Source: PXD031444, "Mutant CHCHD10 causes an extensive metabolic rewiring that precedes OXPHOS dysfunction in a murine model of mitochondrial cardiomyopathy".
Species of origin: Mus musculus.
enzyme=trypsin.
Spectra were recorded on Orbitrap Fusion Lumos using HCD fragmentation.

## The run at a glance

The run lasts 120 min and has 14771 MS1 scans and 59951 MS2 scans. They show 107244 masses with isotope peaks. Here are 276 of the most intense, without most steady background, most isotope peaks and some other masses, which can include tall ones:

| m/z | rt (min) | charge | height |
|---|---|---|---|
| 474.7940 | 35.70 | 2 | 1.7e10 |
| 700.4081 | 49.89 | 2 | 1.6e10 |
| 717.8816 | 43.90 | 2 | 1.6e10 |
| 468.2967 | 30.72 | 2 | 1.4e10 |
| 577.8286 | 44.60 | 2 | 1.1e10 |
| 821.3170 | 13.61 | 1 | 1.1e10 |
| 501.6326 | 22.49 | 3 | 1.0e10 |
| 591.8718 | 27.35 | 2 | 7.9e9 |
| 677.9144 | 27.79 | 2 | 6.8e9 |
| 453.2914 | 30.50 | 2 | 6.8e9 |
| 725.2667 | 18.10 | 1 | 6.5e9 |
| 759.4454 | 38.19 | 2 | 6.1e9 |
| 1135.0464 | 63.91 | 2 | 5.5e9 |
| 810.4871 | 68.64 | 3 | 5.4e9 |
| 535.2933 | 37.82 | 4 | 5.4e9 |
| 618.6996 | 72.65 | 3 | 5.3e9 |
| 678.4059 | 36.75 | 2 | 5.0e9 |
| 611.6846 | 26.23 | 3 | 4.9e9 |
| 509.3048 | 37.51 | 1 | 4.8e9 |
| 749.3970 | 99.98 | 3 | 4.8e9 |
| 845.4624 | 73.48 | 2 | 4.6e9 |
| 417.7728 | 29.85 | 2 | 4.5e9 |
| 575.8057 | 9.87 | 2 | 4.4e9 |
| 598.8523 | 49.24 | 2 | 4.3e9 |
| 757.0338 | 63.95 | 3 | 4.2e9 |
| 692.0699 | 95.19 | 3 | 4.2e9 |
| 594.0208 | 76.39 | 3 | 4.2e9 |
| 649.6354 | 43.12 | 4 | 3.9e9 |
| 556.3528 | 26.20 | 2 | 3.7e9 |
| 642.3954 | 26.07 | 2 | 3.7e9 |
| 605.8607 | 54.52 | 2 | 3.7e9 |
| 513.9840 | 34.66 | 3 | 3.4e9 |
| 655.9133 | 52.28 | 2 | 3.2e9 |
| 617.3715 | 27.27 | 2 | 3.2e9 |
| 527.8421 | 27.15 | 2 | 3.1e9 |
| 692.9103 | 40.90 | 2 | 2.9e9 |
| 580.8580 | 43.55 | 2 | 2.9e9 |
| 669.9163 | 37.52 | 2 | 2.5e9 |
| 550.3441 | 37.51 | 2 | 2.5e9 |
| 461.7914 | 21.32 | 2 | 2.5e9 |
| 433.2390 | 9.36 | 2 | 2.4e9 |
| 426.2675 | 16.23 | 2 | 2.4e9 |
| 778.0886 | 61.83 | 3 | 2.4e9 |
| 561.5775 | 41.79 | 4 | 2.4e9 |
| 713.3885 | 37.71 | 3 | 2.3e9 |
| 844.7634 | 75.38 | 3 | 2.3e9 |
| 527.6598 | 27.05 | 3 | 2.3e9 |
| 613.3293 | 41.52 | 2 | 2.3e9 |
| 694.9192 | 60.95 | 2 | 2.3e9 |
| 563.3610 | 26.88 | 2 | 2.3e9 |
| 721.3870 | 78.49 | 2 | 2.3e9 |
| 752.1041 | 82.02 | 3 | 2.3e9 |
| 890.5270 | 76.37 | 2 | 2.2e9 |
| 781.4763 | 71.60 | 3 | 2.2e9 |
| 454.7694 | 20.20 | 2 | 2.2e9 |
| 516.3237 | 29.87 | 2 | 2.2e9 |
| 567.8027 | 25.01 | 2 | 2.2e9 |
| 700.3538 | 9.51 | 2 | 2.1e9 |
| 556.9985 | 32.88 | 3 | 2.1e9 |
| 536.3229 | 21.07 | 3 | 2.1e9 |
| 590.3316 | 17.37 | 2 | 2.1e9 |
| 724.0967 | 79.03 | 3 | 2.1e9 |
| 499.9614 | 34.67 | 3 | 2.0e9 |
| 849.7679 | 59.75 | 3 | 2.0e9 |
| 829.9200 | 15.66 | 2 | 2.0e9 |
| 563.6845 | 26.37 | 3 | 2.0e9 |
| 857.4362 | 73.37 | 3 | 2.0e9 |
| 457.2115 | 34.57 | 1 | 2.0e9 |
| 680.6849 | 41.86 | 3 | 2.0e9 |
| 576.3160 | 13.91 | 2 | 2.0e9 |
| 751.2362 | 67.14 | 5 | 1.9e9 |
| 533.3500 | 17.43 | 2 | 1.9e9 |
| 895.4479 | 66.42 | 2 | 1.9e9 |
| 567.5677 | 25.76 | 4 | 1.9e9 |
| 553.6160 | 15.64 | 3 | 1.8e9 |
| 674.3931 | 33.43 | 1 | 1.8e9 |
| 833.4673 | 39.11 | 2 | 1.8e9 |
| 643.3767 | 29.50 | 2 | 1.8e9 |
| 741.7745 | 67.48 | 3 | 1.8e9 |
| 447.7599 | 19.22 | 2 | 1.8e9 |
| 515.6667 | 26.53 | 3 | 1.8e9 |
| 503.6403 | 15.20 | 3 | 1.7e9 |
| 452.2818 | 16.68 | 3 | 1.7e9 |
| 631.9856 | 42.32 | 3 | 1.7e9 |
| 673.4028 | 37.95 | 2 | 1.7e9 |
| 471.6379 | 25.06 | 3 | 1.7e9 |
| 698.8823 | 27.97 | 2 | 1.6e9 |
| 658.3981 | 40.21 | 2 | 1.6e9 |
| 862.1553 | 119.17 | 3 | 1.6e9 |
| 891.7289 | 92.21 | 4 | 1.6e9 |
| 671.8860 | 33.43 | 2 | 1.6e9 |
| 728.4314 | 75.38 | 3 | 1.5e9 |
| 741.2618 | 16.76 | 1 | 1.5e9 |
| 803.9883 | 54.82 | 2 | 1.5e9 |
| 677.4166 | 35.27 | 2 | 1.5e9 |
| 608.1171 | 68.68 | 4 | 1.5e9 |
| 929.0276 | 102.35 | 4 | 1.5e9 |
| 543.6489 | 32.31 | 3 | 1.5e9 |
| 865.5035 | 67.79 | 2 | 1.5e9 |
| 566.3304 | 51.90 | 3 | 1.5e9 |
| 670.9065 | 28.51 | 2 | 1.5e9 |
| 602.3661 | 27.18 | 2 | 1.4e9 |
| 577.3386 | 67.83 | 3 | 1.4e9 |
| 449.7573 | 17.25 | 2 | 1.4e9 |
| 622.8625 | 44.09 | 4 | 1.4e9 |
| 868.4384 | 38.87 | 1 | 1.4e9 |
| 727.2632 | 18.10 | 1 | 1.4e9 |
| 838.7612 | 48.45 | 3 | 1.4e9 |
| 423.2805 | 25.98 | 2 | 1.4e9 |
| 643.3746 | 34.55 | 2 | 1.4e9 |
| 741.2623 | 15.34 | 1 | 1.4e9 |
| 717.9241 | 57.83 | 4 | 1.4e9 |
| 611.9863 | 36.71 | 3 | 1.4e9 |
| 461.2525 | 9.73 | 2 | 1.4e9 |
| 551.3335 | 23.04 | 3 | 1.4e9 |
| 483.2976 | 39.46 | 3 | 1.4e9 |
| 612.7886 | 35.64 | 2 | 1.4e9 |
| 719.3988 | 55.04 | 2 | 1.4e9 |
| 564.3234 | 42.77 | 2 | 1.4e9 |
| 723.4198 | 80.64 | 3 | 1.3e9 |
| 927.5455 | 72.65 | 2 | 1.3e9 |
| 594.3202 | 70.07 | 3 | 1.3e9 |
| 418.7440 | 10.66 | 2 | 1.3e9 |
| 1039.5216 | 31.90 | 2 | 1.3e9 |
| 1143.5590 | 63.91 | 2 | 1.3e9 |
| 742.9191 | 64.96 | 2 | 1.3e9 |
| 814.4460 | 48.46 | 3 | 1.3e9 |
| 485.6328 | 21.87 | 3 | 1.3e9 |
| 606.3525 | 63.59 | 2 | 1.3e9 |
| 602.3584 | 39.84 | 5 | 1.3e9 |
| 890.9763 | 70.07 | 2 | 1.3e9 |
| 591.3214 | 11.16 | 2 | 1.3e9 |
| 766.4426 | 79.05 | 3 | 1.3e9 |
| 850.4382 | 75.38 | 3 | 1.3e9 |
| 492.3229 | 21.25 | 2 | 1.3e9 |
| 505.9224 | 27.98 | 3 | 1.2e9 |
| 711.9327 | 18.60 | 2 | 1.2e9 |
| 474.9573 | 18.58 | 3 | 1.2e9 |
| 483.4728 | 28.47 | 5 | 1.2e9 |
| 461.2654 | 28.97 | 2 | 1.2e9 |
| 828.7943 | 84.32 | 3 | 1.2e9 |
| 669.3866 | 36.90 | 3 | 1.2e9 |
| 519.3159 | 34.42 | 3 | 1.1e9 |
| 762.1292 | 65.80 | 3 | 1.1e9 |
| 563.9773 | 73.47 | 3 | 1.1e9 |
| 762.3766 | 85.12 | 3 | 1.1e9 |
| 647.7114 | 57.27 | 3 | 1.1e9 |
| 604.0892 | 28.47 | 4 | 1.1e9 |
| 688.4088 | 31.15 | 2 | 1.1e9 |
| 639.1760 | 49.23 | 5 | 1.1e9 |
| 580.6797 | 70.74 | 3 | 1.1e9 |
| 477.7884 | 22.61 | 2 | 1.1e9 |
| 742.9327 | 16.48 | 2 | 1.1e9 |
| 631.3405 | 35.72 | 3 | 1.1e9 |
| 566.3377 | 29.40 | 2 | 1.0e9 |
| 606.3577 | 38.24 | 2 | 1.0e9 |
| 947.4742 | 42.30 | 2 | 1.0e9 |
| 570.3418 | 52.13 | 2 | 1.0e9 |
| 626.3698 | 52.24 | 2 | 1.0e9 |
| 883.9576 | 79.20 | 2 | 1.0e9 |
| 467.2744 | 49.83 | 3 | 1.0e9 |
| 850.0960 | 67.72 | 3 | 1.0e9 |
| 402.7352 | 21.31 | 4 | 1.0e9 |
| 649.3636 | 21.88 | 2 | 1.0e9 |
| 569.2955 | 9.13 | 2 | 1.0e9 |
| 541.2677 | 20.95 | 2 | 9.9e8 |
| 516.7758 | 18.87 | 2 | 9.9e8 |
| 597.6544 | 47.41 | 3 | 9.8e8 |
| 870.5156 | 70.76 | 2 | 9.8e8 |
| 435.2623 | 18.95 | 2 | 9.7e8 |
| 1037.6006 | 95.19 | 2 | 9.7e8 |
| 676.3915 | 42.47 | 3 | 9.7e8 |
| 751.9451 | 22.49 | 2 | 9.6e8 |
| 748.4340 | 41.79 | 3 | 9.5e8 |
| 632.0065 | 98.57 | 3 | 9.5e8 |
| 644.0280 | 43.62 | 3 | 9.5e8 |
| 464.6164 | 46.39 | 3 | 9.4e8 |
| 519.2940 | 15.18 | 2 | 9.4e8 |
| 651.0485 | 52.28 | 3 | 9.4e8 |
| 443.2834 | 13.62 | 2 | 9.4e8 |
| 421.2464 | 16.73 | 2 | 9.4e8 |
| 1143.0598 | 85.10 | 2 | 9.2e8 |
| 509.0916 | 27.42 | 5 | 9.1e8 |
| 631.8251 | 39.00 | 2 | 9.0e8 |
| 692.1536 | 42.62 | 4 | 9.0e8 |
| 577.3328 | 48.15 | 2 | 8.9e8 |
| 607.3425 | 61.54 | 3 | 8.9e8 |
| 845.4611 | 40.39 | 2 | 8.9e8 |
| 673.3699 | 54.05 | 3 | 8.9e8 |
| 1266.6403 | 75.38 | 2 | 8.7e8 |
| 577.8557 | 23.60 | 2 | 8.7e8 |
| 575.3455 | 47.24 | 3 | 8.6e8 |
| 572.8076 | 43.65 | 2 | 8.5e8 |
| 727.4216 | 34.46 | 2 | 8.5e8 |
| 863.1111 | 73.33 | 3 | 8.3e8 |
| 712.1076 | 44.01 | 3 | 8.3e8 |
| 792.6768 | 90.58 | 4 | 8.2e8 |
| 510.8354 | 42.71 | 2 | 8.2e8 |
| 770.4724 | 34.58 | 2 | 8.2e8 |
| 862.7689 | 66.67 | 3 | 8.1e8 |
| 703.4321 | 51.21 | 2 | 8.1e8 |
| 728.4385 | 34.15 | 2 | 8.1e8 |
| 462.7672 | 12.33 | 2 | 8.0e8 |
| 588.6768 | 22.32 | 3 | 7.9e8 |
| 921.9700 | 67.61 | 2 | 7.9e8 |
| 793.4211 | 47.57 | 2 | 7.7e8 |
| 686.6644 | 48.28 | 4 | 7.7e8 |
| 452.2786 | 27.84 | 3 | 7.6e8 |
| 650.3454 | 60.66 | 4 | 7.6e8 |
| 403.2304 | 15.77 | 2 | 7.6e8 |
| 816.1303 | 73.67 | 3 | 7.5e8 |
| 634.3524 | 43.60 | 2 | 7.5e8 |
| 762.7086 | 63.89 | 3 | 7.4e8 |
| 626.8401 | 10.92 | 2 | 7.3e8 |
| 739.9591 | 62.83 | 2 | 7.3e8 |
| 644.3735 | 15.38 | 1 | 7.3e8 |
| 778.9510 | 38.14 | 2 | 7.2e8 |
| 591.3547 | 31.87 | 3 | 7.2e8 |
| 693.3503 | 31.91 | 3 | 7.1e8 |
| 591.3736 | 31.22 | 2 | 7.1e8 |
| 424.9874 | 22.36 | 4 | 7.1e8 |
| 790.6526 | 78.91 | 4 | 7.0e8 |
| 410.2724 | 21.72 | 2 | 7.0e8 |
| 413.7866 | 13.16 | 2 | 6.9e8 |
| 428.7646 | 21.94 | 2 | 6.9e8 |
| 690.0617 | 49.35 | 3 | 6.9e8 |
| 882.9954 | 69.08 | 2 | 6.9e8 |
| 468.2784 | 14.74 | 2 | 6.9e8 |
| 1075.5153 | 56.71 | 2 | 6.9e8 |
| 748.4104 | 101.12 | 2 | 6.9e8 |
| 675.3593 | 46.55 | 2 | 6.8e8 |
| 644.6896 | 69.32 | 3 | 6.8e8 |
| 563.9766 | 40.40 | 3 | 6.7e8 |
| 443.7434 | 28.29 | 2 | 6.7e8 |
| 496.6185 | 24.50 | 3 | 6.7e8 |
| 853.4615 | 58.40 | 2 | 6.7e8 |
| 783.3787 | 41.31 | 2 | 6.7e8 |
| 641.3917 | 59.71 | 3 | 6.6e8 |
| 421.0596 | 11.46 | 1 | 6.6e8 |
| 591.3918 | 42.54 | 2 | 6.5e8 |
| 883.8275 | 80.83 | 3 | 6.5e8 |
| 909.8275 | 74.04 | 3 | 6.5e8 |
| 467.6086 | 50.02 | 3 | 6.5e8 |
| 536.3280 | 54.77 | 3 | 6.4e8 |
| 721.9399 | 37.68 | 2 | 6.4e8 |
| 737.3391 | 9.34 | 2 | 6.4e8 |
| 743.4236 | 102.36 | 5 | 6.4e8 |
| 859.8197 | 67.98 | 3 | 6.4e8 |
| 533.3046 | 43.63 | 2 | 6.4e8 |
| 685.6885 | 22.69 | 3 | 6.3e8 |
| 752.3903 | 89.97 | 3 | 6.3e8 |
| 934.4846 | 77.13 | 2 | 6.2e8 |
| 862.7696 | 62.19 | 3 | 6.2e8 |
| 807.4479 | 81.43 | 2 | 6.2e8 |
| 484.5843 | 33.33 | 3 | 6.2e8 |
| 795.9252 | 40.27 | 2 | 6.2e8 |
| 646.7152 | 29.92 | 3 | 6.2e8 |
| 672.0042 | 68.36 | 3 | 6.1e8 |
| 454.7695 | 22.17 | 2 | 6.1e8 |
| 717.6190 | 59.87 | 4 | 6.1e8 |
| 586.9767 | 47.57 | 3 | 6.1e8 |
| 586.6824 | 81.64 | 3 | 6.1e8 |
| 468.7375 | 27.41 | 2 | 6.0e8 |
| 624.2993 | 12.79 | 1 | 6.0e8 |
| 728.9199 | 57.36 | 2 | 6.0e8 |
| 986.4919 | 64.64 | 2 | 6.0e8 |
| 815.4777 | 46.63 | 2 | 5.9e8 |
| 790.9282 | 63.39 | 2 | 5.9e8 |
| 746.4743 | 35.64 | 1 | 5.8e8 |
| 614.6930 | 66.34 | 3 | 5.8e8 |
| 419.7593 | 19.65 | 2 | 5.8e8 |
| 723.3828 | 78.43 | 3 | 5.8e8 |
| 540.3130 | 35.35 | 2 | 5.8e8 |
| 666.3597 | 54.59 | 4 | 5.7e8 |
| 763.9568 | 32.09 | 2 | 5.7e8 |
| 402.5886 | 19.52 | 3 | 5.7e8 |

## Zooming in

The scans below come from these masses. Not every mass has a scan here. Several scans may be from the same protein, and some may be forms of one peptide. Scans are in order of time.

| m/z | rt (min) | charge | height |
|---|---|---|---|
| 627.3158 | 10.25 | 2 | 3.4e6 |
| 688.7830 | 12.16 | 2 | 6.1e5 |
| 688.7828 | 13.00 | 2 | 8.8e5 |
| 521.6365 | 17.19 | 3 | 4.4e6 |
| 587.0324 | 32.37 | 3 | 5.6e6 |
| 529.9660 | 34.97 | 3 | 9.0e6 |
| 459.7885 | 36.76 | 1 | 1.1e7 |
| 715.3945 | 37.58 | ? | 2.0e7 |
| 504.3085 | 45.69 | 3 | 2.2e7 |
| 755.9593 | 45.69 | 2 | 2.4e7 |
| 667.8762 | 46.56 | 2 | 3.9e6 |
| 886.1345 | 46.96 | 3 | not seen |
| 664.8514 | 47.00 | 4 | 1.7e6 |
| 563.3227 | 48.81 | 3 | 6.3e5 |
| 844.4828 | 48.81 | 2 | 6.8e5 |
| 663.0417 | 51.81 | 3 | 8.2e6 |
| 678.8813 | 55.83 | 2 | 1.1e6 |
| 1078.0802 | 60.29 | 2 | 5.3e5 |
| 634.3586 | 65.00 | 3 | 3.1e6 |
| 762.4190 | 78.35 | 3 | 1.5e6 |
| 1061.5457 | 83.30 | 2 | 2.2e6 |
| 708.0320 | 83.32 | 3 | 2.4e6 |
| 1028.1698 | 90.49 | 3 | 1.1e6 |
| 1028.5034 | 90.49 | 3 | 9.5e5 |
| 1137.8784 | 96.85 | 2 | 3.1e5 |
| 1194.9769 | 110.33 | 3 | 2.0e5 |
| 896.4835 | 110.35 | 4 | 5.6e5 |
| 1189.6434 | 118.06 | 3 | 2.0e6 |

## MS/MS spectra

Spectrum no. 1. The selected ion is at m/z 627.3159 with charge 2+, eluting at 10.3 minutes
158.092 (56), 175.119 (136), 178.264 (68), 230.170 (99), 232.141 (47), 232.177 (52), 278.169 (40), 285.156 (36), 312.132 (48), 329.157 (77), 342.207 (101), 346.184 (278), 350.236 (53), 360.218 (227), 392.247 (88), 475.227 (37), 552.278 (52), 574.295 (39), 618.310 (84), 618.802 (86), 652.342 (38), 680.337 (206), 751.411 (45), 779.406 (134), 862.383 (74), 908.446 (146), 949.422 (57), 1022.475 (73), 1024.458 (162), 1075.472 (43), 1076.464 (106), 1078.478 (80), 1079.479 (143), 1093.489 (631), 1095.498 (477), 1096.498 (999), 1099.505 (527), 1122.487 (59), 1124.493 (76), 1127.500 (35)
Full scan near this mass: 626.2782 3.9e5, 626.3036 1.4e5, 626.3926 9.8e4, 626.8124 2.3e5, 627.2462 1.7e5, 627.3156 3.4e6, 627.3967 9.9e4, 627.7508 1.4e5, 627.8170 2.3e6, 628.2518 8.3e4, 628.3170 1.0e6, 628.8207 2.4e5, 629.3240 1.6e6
Ranked matches:
1) (+304.21)-SC(+57.02)QVENGR, 0.99
Fragment assignments: 175.119 is y1+; 232.141 is y2+; 346.184 is y3+; 475.227 is y4+; 574.295 is y5+; 862.383 is y7+; 392.247 is b1+; 552.278 is b2+; 680.337 is b3+; 779.406 is b4+; 908.446 is b5+; 158.092 is y1-NH3+; 329.157 is y3-NH3+; 652.342 is a3+; 751.411 is a4+; 618.310 is precursor-H2O++; 618.802 is precursor-NH3++

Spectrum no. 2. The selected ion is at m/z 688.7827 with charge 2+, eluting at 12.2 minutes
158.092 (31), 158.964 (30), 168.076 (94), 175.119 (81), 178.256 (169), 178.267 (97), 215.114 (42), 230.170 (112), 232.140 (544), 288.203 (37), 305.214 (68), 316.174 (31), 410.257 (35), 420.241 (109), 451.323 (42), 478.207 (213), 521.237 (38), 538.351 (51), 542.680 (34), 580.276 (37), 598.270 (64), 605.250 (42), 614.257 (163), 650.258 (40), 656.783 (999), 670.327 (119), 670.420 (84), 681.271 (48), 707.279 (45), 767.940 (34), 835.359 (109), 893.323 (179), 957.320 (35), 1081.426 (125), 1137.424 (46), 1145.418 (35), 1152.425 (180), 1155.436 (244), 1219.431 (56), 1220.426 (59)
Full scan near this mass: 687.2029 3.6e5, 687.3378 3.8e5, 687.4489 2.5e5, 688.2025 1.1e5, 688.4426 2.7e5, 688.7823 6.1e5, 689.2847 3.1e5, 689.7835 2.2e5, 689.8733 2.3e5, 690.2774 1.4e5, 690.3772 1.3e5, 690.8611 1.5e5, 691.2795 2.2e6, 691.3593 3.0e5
Ranked matches:
1) (+304.21)-DC(+57.02)M(+15.99)GDMDGR, 0.99
Fragment assignments: 175.119 is y1+; 232.140 is y2+; 478.207 is y4+; 650.258 is y6+; 957.320 is y8+; 420.241 is b1+; 580.276 is b2+; 1145.418 is b7+; 158.092 is y1-NH3+; 215.114 is y2-NH3+; 893.323 is y8-CH4SO+; 835.359 is b5-CH4SO+; 1081.426 is b7-CH4SO+; 656.783 is precursor-CH4SO++; 305.214 is whole tag

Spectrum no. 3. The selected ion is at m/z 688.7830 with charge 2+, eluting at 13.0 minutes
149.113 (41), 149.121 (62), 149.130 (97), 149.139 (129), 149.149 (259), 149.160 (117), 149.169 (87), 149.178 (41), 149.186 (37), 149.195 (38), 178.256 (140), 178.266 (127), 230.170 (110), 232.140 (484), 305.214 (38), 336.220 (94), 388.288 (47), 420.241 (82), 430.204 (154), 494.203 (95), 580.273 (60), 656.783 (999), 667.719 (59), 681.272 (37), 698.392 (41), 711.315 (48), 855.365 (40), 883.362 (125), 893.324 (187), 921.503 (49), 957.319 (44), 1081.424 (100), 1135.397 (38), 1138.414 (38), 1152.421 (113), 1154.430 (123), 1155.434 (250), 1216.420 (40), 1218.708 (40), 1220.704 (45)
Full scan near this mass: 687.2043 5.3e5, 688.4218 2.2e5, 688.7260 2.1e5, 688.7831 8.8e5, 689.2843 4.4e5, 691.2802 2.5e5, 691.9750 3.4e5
Same precursor as scan 2. A modification may sit on another residue here, which would move the fragments between the two sites. Shared peaks include that scan's b1+, b2+, y2+ and y8+.
Ranked matches:
1) (+304.21)-DC(+57.02)MGDM(+15.99)DGR, 0.99
Fragment assignments: 232.140 is y2+; 494.203 is y4+; 957.319 is y8+; 420.241 is b1+; 580.273 is b2+; 711.315 is b3+; 883.362 is b5+; 430.204 is y4-CH4SO+; 893.324 is y8-CH4SO+; 1081.424 is b7-CH4SO+; 855.365 is a5+; 656.783 is precursor-CH4SO++; 305.214 is whole tag

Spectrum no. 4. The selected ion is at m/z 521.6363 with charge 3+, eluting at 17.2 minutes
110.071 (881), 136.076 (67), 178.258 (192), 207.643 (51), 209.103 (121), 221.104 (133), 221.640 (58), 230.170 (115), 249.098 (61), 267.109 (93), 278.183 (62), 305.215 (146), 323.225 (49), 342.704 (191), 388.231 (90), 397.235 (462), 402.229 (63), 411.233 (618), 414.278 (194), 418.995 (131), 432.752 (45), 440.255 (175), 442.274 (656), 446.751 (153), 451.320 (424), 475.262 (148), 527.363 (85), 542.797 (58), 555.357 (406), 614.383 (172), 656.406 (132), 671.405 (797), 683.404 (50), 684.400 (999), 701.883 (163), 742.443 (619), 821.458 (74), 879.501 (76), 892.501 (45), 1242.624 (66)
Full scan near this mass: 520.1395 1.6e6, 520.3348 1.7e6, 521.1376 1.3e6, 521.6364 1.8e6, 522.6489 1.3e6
Ranked matches:
1) (+304.21)-HLEHAGYK(+304.21), 0.99
Fragment assignments: 451.320 is y1+; 614.383 is y2+; 671.405 is y3+; 742.443 is y4+; 879.501 is y5+; 440.255 is y5++; 442.274 is b1+; 221.640 is b1++; 555.357 is b2+; 278.183 is b2++; 684.400 is b3+; 342.704 is b3++; 821.458 is b4+; 411.233 is b4++; 892.501 is b5+; 446.751 is b5++; 475.262 is b6++; 402.229 is b4-H2O++; 414.278 is a1+; 527.363 is a2+; 656.406 is a3+; 209.103 is internal HA; 249.098 is internal EH-H2O; 267.109 is internal EH; 110.071 is immonium H; 136.076 is immonium Y; 305.215 is whole tag

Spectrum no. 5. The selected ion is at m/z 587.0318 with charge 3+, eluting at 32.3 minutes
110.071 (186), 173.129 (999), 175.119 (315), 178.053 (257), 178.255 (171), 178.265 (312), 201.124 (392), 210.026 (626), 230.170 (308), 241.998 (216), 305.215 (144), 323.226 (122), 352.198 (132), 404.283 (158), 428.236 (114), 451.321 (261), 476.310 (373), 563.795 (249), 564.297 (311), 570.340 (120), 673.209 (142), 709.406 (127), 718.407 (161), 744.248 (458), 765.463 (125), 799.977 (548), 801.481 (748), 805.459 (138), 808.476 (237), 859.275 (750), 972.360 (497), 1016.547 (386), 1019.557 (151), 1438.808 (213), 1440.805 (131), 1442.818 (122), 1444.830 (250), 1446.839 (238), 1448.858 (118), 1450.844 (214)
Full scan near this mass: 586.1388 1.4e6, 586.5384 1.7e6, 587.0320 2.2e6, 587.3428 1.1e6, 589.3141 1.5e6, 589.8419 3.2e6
Ranked matches:
1) (+304.21)-VK(+304.21)DVEEK(+304.21), 0.90
Fragment assignments: 451.321 is y1+; 709.406 is y3+; 808.476 is y4+; 404.283 is b1+; 476.310 is b3++; 305.215 is whole tag

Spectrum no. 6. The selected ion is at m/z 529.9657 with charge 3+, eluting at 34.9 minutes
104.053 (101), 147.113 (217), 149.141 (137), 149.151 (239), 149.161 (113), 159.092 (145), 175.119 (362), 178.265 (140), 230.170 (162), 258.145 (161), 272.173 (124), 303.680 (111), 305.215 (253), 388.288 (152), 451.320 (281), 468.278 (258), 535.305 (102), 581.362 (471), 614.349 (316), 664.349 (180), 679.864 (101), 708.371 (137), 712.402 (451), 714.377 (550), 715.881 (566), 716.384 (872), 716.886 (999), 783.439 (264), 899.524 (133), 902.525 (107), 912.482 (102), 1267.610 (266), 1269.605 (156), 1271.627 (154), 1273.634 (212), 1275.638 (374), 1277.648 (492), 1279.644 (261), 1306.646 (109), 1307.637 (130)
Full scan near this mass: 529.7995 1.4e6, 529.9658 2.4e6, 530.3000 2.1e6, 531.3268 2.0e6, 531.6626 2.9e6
Ranked matches:
1) (+304.21)-TEEMK(+304.21)WR, 0.90
Fragment assignments: 175.119 is y1+; 535.305 is b2+; 664.349 is b3+; 614.349 is b5++; 104.053 is immonium M; 159.092 is immonium W; 305.215 is whole tag

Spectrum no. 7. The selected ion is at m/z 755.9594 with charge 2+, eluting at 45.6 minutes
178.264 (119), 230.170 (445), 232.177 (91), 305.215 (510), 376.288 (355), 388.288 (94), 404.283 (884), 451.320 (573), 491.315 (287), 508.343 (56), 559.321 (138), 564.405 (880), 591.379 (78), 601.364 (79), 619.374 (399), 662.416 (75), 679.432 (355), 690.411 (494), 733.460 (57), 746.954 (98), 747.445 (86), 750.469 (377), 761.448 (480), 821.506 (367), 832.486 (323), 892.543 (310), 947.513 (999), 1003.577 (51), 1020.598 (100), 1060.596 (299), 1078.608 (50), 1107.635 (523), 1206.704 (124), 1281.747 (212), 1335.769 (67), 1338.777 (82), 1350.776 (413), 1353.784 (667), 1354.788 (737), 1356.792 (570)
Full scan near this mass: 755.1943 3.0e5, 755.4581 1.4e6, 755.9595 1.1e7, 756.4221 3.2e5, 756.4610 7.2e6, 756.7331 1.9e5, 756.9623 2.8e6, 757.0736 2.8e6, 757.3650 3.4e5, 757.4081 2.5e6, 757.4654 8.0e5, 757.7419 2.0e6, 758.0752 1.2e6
Ranked matches:
1) (+304.21)-VSQAAADLK(+304.21), 0.99
Fragment assignments: 451.320 is y1+; 564.405 is y2+; 679.432 is y3+; 750.469 is y4+; 821.506 is y5+; 892.543 is y6+; 1020.598 is y7+; 1107.635 is y8+; 404.283 is b1+; 491.315 is b2+; 619.374 is b3+; 690.411 is b4+; 761.448 is b5+; 832.486 is b6+; 947.513 is b7+; 1060.596 is b8+; 1003.577 is y7-NH3+; 601.364 is b3-H2O+; 376.288 is a1+; 591.379 is a3+; 662.416 is a4+; 746.954 is precursor-H2O++; 747.445 is precursor-NH3++; 305.215 is whole tag

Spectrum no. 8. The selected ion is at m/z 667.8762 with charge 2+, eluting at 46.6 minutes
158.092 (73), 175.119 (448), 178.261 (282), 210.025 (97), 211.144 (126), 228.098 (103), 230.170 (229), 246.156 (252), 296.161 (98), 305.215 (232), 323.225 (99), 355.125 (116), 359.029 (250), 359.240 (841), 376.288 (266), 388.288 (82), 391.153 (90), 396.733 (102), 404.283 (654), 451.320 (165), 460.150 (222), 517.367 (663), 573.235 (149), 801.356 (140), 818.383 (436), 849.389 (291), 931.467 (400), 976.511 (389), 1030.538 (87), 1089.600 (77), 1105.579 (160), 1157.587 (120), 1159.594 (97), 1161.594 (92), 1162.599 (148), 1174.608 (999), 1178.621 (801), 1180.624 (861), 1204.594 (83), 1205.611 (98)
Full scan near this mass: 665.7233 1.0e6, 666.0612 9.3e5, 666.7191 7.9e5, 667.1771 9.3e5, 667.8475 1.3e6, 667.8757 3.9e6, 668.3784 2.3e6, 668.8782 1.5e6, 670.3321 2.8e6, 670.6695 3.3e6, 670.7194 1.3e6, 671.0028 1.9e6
Ranked matches:
1) (+304.21)-VLPSC(+57.02)DLAR, 0.99
Fragment assignments: 175.119 is y1+; 246.156 is y2+; 359.240 is y3+; 818.383 is y7+; 931.467 is y8+; 404.283 is b1+; 517.367 is b2+; 976.511 is b6+; 1089.600 is b7+; 158.092 is y1-NH3+; 801.356 is y7-NH3+; 376.288 is a1+; 211.144 is internal LP; 460.150 is internal PSC(+57.02)D; 573.235 is internal PSC(+57.02)DL; 305.215 is whole tag

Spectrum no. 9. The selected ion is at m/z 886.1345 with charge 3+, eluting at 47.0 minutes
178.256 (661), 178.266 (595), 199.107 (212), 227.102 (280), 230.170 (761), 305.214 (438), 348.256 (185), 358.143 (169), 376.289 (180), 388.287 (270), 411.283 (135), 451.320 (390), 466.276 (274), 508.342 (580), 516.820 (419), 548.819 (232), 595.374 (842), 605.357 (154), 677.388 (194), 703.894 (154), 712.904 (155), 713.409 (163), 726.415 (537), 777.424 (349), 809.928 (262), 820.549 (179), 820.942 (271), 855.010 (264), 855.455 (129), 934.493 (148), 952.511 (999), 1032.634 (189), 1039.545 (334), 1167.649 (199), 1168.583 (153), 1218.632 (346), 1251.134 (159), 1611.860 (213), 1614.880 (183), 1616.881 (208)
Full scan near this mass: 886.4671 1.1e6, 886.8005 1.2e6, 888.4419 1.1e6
Ranked matches:
1) (+304.21)-M(+15.99)K(+304.21)PDFSSAESPEMSGK(+304.21), 0.99
Fragment assignments: 451.320 is y1+; 508.342 is y2+; 595.374 is y3+; 726.415 is y4+; 855.455 is y5+; 952.511 is y6+; 1039.545 is y7+; 1168.583 is y8+; 548.819 is b4++; 934.493 is y6-H2O+; 820.549 is b2-CH4SO+; 1032.634 is b4-CH4SO+; 358.143 is internal PEM; 305.214 is whole tag

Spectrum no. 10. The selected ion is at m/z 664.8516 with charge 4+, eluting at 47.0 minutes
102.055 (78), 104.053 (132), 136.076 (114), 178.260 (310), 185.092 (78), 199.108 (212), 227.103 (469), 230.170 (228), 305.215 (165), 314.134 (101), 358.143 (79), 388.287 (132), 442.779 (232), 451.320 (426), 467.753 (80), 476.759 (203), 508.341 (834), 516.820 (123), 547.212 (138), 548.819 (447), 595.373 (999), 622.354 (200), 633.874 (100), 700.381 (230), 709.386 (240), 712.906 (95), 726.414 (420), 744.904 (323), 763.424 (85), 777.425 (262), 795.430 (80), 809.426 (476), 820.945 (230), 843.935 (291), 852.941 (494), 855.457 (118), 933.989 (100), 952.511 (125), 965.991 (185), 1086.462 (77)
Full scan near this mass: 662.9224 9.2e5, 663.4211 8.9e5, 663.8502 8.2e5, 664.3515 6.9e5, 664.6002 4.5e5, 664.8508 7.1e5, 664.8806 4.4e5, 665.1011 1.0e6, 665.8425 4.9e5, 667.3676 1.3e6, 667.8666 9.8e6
Same neutral mass as scan 9, at another charge and at about the same time. Shared peaks include that scan's b4++, y1+, y2+, y3+, y4+, y5+ and y6+.
Ranked matches:
1) (+304.21)-M(+15.99)K(+304.21)PDFSSAESPEMSGK(+304.21), 0.99
Fragment assignments: 451.320 is y1+; 508.341 is y2+; 595.373 is y3+; 726.414 is y4+; 855.457 is y5+; 952.511 is y6+; 476.759 is y6++; 442.779 is b2++; 548.819 is b4++; 622.354 is b5++; 709.386 is b7++; 744.904 is b8++; 809.426 is b9++; 852.941 is b10++; 965.991 is b12++; 467.753 is y6-H2O++; 700.381 is b7-H2O++; 843.935 is b10-H2O++; 185.092 is internal SP; 199.108 is internal PE-CO; 227.103 is internal PE; 314.134 is internal ESP; 358.143 is internal PEM; 102.055 is immonium E; 104.053 is immonium M; 305.215 is whole tag

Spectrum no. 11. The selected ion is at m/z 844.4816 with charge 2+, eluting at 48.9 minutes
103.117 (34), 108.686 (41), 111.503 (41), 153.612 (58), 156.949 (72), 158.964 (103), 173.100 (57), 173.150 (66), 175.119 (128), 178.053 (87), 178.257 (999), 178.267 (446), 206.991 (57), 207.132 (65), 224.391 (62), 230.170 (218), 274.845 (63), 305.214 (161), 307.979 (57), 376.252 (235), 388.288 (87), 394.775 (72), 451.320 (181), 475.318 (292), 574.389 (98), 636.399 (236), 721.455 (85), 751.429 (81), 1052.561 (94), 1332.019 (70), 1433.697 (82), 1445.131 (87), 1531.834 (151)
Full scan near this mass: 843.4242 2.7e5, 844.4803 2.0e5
Ranked matches:
1) (+304.21)-AVVFSEDGQK(+304.21), 0.99
Fragment assignments: 451.320 is y1+; 636.399 is y3+; 751.429 is y4+; 376.252 is b1+; 475.318 is b2+; 574.389 is b3+; 721.455 is b4+; 1052.561 is b7+; 305.214 is whole tag

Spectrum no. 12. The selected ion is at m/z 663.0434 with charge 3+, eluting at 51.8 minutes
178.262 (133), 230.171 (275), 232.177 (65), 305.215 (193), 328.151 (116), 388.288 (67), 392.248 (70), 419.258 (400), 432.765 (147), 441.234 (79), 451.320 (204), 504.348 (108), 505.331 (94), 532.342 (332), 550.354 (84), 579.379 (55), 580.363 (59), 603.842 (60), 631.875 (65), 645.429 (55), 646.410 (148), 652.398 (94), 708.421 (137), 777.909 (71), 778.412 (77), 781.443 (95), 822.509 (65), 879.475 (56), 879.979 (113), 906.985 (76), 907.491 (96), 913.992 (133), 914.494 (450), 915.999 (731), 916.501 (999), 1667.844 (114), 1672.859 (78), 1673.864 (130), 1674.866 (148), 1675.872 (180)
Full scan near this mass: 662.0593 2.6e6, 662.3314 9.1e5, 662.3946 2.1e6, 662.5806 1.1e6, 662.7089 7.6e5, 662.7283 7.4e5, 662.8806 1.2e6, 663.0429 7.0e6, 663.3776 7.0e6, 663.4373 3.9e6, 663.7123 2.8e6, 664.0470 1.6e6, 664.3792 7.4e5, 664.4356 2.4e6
Ranked matches:
1) (+304.21)-SLFEQVDREQK(+304.21), 0.90
Fragment assignments: 451.320 is y1+; 579.379 is y2+; 708.421 is y3+; 432.765 is y4++; 603.842 is y7++; 392.248 is b1+; 505.331 is b2+; 652.398 is b3+; 781.443 is b4+; 305.215 is whole tag

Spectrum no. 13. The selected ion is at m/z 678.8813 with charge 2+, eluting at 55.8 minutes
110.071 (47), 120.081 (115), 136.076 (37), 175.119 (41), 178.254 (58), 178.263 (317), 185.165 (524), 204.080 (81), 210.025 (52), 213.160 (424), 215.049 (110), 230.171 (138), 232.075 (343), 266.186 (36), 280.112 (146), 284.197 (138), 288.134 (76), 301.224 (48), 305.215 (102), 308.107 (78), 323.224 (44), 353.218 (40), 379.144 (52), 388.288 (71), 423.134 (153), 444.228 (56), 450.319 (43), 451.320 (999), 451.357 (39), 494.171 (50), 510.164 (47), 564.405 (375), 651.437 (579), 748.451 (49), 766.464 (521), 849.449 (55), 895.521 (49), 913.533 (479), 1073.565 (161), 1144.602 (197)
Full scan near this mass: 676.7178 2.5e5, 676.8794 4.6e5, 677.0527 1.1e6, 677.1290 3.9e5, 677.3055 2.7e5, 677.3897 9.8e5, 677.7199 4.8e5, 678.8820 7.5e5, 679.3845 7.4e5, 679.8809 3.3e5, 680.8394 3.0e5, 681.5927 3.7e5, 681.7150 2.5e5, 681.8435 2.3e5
Ranked matches:
1) VIAC(+57.02)FDSLK(+304.21), 0.99
Fragment assignments: 451.320 is y1+; 564.405 is y2+; 651.437 is y3+; 766.464 is y4+; 913.533 is y5+; 1073.565 is y6+; 1144.602 is y7+; 213.160 is b2+; 284.197 is b3+; 444.228 is b4+; 748.451 is y4-H2O+; 895.521 is y5-H2O+; 266.186 is b3-H2O+; 185.165 is a2+; 204.080 is internal AC(+57.02)-CO; 232.075 is internal AC(+57.02); 280.112 is internal C(+57.02)F-CO; 308.107 is internal C(+57.02)F; 379.144 is internal AC(+57.02)F; 423.134 is internal C(+57.02)FD; 494.171 is internal AC(+57.02)FD; 510.164 is internal C(+57.02)FDS; 120.081 is immonium F; 305.215 is whole tag

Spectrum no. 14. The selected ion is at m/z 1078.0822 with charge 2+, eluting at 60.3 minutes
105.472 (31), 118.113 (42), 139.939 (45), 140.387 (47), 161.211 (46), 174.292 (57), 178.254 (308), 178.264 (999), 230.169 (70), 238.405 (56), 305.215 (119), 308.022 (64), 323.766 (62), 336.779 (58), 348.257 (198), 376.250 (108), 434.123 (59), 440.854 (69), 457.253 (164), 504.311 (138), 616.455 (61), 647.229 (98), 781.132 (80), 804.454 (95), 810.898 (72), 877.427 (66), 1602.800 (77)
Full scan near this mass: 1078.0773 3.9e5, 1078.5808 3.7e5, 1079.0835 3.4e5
Ranked matches:
1) (+304.21)-AQVSNVVYLYQEPQGR, 0.90
Fragment assignments: 457.253 is y4+; 877.427 is y7+; 376.250 is b1+; 504.311 is b2+; 804.454 is b5+; 348.257 is a1+; 305.215 is whole tag

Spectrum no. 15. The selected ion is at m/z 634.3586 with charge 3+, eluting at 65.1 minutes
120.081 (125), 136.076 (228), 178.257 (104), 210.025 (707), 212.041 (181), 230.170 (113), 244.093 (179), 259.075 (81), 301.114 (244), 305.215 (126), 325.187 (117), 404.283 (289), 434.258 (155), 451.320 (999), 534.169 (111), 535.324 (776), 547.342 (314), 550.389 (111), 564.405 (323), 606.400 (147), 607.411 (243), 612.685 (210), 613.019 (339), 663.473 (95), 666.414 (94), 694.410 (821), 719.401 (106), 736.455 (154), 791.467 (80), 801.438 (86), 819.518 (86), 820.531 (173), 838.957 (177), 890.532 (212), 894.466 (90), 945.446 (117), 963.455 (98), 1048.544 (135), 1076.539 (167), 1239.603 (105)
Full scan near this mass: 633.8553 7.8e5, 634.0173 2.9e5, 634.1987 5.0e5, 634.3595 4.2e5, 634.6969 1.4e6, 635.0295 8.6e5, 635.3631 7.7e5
Ranked matches:
1) (+304.21)-ELFPVQM(+15.99)EGVK(+304.21), 0.90
Fragment assignments: 451.320 is y1+; 550.389 is y2+; 607.411 is y3+; 736.455 is y4+; 434.258 is b1+; 547.342 is b2+; 694.410 is b3+; 791.467 is b4+; 890.532 is b5+; 666.414 is a3+; 325.187 is internal PVQ; 120.081 is immonium F; 305.215 is whole tag

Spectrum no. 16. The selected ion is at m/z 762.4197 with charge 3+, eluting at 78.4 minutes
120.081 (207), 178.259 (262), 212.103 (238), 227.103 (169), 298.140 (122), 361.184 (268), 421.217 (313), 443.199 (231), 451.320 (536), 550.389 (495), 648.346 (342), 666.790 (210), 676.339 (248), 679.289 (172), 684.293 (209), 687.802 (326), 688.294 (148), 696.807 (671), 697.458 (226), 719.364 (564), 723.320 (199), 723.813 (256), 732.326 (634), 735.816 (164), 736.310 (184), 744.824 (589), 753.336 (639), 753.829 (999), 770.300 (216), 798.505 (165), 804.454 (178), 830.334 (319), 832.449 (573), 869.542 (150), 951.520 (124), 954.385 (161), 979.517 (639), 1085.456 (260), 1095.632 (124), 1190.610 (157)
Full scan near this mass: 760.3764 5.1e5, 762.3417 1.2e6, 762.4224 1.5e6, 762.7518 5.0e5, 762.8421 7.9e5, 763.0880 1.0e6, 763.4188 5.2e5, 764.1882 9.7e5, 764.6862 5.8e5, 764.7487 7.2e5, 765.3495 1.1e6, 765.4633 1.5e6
Ranked matches:
1) (+304.21)-NEGNIFPNPEATFVK(+304.21), 0.99
Fragment assignments: 451.320 is y1+; 550.389 is y2+; 697.458 is y3+; 798.505 is y4+; 869.542 is y5+; 1095.632 is y7+; 719.364 is b4+; 832.449 is b5+; 979.517 is b6+; 1190.610 is b8+; 804.454 is a5+; 951.520 is a6+; 298.140 is internal PEA; 120.081 is immonium F

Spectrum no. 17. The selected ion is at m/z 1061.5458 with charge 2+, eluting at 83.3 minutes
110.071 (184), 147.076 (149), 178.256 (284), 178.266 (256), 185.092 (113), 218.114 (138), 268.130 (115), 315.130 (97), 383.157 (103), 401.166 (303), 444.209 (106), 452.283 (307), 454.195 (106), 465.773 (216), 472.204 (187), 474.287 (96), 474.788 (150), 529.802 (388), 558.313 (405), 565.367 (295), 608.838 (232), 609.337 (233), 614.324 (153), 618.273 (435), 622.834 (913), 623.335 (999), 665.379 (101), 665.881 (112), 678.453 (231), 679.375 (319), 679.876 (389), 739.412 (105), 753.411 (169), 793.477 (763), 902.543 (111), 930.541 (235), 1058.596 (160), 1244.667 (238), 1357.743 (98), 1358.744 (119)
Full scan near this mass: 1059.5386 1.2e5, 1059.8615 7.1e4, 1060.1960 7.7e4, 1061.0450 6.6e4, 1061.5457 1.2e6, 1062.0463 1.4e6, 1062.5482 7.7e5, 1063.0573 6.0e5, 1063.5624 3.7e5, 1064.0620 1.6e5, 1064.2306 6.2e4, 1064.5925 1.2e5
Ranked matches:
1) (+304.21)-FLLDHQGELFPSTDAQ, 0.99
Fragment assignments: 147.076 is y1+; 218.114 is y2+; 618.273 is y6+; 452.283 is b1+; 565.367 is b2+; 678.453 is b3+; 793.477 is b4+; 930.541 is b5+; 1058.596 is b6+; 1244.667 is b8+; 622.834 is b8++; 1357.743 is b9+; 679.375 is b9++; 315.130 is y3-H2O+; 614.324 is b8-NH3++; 902.543 is a5+; 185.092 is internal PS; 401.166 is internal PSTD; 472.204 is internal PSTDA; 110.071 is immonium H; 623.335 is b8++ isotope; 679.876 is b9++ isotope; 1358.744 is b9+ isotope

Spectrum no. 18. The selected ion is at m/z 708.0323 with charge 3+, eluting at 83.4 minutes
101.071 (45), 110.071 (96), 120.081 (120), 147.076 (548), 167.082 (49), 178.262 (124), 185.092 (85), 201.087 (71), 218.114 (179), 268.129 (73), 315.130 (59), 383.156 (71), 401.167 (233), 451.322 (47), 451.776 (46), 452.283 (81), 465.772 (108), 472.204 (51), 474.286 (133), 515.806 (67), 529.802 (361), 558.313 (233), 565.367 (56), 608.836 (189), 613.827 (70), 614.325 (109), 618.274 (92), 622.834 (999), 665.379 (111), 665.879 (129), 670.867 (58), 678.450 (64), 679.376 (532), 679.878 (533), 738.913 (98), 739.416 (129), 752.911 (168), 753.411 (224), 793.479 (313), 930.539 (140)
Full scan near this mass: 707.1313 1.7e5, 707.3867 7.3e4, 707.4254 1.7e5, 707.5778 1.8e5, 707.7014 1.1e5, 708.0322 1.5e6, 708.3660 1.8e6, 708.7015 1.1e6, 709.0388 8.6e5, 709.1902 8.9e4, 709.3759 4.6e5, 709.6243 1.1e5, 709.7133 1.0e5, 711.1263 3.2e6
The same neutral mass as scan 17, at another charge and at about the same time. Recurring here: that scan's b3+, b4+, b5+, b8++, b9++, y1+, y2+ and y6+.
Ranked matches:
1) (+304.21)-FLLDHQGELFPSTDAQ, 0.99
Fragment assignments: 147.076 is y1+; 218.114 is y2+; 618.274 is y6+; 452.283 is b1+; 565.367 is b2+; 678.450 is b3+; 793.479 is b4+; 930.539 is b5+; 465.772 is b5++; 529.802 is b6++; 558.313 is b7++; 622.834 is b8++; 679.376 is b9++; 752.911 is b10++; 201.087 is y2-NH3+; 315.130 is y3-H2O+; 613.827 is b8-H2O++; 614.325 is b8-NH3++; 670.867 is b9-NH3++; 167.082 is internal PS-H2O; 185.092 is internal PS; 401.167 is internal PSTD; 472.204 is internal PSTDA; 101.071 is immonium Q; 110.071 is immonium H; 120.081 is immonium F; 679.878 is b9++ isotope; 753.411 is b10++ isotope

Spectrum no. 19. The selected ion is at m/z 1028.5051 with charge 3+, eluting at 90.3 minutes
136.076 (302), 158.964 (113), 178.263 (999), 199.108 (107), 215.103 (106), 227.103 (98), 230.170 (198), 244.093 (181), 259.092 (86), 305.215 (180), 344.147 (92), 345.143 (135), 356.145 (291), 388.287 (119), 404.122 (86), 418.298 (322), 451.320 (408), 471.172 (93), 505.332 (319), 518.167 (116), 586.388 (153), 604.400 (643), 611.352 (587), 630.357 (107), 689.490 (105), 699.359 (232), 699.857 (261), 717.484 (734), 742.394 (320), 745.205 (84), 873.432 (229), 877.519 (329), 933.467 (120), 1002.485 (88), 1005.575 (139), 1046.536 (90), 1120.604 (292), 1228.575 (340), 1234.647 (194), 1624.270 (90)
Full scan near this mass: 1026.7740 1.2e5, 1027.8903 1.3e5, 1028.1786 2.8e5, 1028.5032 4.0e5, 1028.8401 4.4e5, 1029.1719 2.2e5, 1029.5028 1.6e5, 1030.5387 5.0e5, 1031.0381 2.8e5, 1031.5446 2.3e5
Ranked matches:
1) (+304.21)-LSVLC(+57.02)QDNYLTQDPEEMMC(+57.02)K(+304.21) via the M+1 peak, 0.99
Fragment assignments: 451.320 is y1+; 611.352 is y2+; 742.394 is y3+; 873.432 is y4+; 1002.485 is y5+; 1228.575 is y7+; 418.298 is b1+; 505.332 is b2+; 604.400 is b3+; 717.484 is b4+; 877.519 is b5+; 1005.575 is b6+; 1120.604 is b7+; 1234.647 is b8+; 586.388 is b3-H2O+; 689.490 is a4+; 199.108 is internal PE-CO; 227.103 is internal PE; 244.093 is internal QD; 259.092 is internal EE; 345.143 is internal TQD; 356.145 is internal PEE; 404.122 is internal C(+57.02)QD; 471.172 is internal DPEE; 518.167 is internal C(+57.02)QDN; 136.076 is immonium Y; 305.215 is whole tag

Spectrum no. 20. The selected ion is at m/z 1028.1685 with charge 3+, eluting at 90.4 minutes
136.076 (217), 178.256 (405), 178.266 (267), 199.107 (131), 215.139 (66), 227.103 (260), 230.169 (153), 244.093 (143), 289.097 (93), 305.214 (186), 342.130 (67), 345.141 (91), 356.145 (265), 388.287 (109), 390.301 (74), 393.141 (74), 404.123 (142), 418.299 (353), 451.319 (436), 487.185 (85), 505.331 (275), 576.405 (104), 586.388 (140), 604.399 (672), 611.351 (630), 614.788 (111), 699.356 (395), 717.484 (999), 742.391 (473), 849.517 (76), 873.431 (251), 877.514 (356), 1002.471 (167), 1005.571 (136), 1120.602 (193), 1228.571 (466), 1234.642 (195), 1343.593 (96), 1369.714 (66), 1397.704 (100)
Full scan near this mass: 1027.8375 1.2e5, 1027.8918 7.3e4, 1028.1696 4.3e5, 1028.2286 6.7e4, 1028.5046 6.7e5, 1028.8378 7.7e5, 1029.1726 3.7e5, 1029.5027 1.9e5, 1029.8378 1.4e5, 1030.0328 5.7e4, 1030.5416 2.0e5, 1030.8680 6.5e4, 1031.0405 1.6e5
Ranked matches:
1) (+304.21)-LSVLC(+57.02)QDNYLTQDPEEMMC(+57.02)K(+304.21), 0.99
Fragment assignments: 451.319 is y1+; 611.351 is y2+; 742.391 is y3+; 873.431 is y4+; 1002.471 is y5+; 1228.571 is y7+; 614.788 is y7++; 1343.593 is y8+; 418.299 is b1+; 505.331 is b2+; 604.399 is b3+; 717.484 is b4+; 877.514 is b5+; 1005.571 is b6+; 1120.602 is b7+; 1234.642 is b8+; 1397.704 is b9+; 586.388 is b3-H2O+; 390.301 is a1+; 576.405 is a3+; 849.517 is a5+; 1369.714 is a9+; 199.107 is internal PE-CO; 215.139 is internal LT; 227.103 is internal PE; 244.093 is internal QD; 289.097 is internal C(+57.02)Q; 342.130 is internal DPE; 345.141 is internal TQD; 356.145 is internal PEE; 393.141 is internal DNY; 404.123 is internal C(+57.02)QD; 487.185 is internal PEEM; 136.076 is immonium Y; 305.214 is whole tag

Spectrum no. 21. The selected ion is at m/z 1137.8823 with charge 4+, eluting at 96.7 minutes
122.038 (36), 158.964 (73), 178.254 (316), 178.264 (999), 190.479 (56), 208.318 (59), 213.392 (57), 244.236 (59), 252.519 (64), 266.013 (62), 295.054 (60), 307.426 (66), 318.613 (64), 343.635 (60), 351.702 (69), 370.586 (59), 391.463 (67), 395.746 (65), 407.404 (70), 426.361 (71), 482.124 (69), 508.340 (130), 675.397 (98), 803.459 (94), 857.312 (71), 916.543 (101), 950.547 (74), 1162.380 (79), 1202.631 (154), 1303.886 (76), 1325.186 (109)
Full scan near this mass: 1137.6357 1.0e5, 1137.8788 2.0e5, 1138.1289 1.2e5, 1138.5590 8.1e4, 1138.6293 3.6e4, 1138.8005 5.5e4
Ranked matches:
1) (+304.21)-LQEQLGNDVVEK(+304.21)YDYVFPENGLVAYK(+304.21)DGK(+304.21) via the M+1 peak, 0.40
2) (+304.21)-LQEQLGNDVVEK(+304.21)YDYVFPEN(+0.98)GLVAYK(+304.21)DGK(+304.21), 0.20
3) another sequence or form, 0.40
A deamidated peptide is hard to tell from a heavier isotope of the unmodified one.
Fragment assignments (best match): 508.340 is y2+; 675.397 is b3+; 803.459 is b4+; 916.543 is b5+; 1202.631 is b8+; 1325.186 is b17++

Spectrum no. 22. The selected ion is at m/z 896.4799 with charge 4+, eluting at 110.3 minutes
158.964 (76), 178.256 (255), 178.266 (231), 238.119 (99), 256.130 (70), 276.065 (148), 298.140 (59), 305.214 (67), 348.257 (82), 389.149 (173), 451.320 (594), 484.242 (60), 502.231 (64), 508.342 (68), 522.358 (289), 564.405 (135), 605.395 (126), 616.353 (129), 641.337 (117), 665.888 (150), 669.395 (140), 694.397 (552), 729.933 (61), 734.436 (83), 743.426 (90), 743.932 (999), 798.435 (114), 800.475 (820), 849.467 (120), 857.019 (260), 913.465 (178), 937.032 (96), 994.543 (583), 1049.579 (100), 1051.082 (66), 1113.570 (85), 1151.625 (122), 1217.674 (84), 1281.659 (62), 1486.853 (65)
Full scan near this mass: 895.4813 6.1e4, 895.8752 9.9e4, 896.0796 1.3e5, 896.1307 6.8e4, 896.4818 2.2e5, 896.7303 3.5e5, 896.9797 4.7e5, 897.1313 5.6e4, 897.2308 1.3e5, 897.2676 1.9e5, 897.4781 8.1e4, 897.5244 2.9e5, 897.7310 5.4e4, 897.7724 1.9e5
Ranked matches:
1) (+304.21)-LGRPSLSSEVGVIIC(+57.02)DISNPASLDEM(+15.99)AK(+304.21), 0.99
Fragment assignments: 451.320 is y1+; 522.358 is y2+; 669.395 is y3+; 798.435 is y4+; 913.465 is y5+; 1113.570 is y7+; 1281.659 is y9+; 641.337 is y9++; 616.353 is b9++; 665.888 is b10++; 694.397 is b11++; 1486.853 is b12+; 743.932 is b12++; 800.475 is b13++; 857.019 is b14++; 937.032 is b15++; 994.543 is b16++; 1051.082 is b17++; 1151.625 is b19++; 605.395 is y3-CH4SO+; 734.436 is y4-CH4SO+; 849.467 is y5-CH4SO+; 1049.579 is y7-CH4SO+; 1217.674 is y9-CH4SO+; 238.119 is internal PAS-H2O; 256.130 is internal PAS; 276.065 is internal C(+57.02)D; 389.149 is internal IC(+57.02)D; 484.242 is internal PASLD; 502.231 is internal IIC(+57.02)D; 305.214 is whole tag

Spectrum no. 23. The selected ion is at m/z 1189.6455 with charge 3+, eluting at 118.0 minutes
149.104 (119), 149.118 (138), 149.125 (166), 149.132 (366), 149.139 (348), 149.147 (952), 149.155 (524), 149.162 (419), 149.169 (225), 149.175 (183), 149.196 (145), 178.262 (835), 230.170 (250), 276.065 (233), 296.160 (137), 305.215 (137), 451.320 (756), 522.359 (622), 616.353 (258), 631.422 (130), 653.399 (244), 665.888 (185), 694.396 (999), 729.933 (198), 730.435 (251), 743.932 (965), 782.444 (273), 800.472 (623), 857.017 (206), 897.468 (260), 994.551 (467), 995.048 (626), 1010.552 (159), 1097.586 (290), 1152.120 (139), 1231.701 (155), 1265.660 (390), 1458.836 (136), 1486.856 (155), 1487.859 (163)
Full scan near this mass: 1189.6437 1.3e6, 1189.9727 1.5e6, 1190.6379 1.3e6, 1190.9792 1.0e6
Against scan 22, the neutral mass is about 15.98 Da lighter. The peaks in common include that scan's b11++, b12+, b12++, b13++, b14++, b16++, y1+ and y2+. Moved by the same mass: scan 22's y4+ to 782.444, y5+ to 897.468, y7+ to 1097.586.
Ranked matches:
1) (+304.21)-LGRPSLSSEVGVIIC(+57.02)DISNPASLDEMAK(+304.21), 0.99
Fragment assignments: 451.320 is y1+; 522.359 is y2+; 653.399 is y3+; 782.444 is y4+; 897.468 is y5+; 1010.552 is y6+; 1097.586 is y7+; 631.422 is b3+; 1231.701 is b9+; 616.353 is b9++; 665.888 is b10++; 694.396 is b11++; 1486.856 is b12+; 743.932 is b12++; 800.472 is b13++; 857.017 is b14++; 994.551 is b16++; 276.065 is internal C(+57.02)D; 305.215 is whole tag; 995.048 is b16++ isotope; 1487.859 is b12+ isotope

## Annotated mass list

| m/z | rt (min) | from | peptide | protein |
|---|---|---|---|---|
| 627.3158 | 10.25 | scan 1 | (+304.21)-SC(+57.02)QVENGR | Mbnl1 (or a close relative) |
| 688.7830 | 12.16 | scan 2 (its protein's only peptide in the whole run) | (+304.21)-DC(+57.02)M(+15.99)GDMDGR | Adprh (rests on one peptide) |
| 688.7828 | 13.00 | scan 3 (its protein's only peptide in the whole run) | (+304.21)-DC(+57.02)MGDM(+15.99)DGR | Adprh (rests on one peptide) |
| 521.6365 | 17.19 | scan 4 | (+304.21)-HLEHAGYK(+304.21) | Pmm2 |
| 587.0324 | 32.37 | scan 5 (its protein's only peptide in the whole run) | (+304.21)-VK(+304.21)DVEEK(+304.21) | Pcyt1a (rests on one peptide) |
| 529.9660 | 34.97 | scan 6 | (+304.21)-TEEMK(+304.21)WR | Ptges2 |
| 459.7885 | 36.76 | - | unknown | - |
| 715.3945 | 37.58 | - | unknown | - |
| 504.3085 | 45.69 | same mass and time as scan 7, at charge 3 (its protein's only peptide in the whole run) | (+304.21)-VSQAAADLK(+304.21) | Gng5 (rests on one peptide) |
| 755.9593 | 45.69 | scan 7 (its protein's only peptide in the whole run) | (+304.21)-VSQAAADLK(+304.21) | Gng5 (rests on one peptide) |
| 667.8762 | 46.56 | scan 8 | (+304.21)-VLPSC(+57.02)DLAR | Dhrs1 |
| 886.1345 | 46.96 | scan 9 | (+304.21)-M(+15.99)K(+304.21)PDFSSAESPEMSGK(+304.21) | Dhrs1 |
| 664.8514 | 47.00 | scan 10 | (+304.21)-M(+15.99)K(+304.21)PDFSSAESPEMSGK(+304.21) | Dhrs1 |
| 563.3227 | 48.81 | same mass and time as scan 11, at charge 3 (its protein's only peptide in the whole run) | (+304.21)-AVVFSEDGQK(+304.21) | Wdr55 (rests on one peptide) |
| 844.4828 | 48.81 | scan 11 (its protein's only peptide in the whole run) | (+304.21)-AVVFSEDGQK(+304.21) | Wdr55 (rests on one peptide) |
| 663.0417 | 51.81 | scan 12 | (+304.21)-SLFEQVDREQK(+304.21) | Dhrs1 |
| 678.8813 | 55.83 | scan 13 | VIAC(+57.02)FDSLK(+304.21) | Mbnl1 (or a close relative) |
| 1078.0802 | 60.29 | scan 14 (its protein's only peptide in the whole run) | (+304.21)-AQVSNVVYLYQEPQGR | Btnl9 (rests on one peptide) |
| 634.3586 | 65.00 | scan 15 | (+304.21)-ELFPVQM(+15.99)EGVK(+304.21) | Tomm40 |
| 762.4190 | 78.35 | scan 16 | (+304.21)-NEGNIFPNPEATFVK(+304.21) | Supt16h |
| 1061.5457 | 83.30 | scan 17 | (+304.21)-FLLDHQGELFPSTDAQ | Arhgap1 |
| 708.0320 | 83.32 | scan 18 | (+304.21)-FLLDHQGELFPSTDAQ | Arhgap1 |
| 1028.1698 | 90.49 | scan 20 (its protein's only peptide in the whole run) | (+304.21)-LSVLC(+57.02)QDNYLTQDPEEMMC(+57.02)K(+304.21) | Cfhr4 (rests on one peptide) |
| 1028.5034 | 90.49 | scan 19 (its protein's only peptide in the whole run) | (+304.21)-LSVLC(+57.02)QDNYLTQDPEEMMC(+57.02)K(+304.21) via the M+1 peak | Cfhr4 (rests on one peptide) |
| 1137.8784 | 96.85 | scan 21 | (+304.21)-LQEQLGNDVVEK(+304.21)YDYVFPENGLVAYK(+304.21)DGK(+304.21) via the M+1 peak (only a guess) | Pmm2, if the peptide is right |
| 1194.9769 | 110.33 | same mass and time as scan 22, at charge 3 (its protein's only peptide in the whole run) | (+304.21)-LGRPSLSSEVGVIIC(+57.02)DISNPASLDEM(+15.99)AK(+304.21) | Sccpdh (rests on one peptide) |
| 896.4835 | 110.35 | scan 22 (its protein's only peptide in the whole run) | (+304.21)-LGRPSLSSEVGVIIC(+57.02)DISNPASLDEM(+15.99)AK(+304.21) | Sccpdh (rests on one peptide) |
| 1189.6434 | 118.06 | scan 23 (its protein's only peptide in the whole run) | (+304.21)-LGRPSLSSEVGVIIC(+57.02)DISNPASLDEMAK(+304.21) | Sccpdh (rests on one peptide) |

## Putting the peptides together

- Scans 1 and 13: 2 peptides of Muscleblind-like protein 1 (Mbnl1, Q9JKP5). These scans cover residues 42-58 of its 341 residues. Each could also come from a close relative.
- Scans 8, 9, 10 and 12: 3 peptides of Dehydrogenase/reductase SDR family member 1 (Dhrs1, Q99L04). These scans cover residues 73-83, 219-234 and 252-260 of its 313 residues.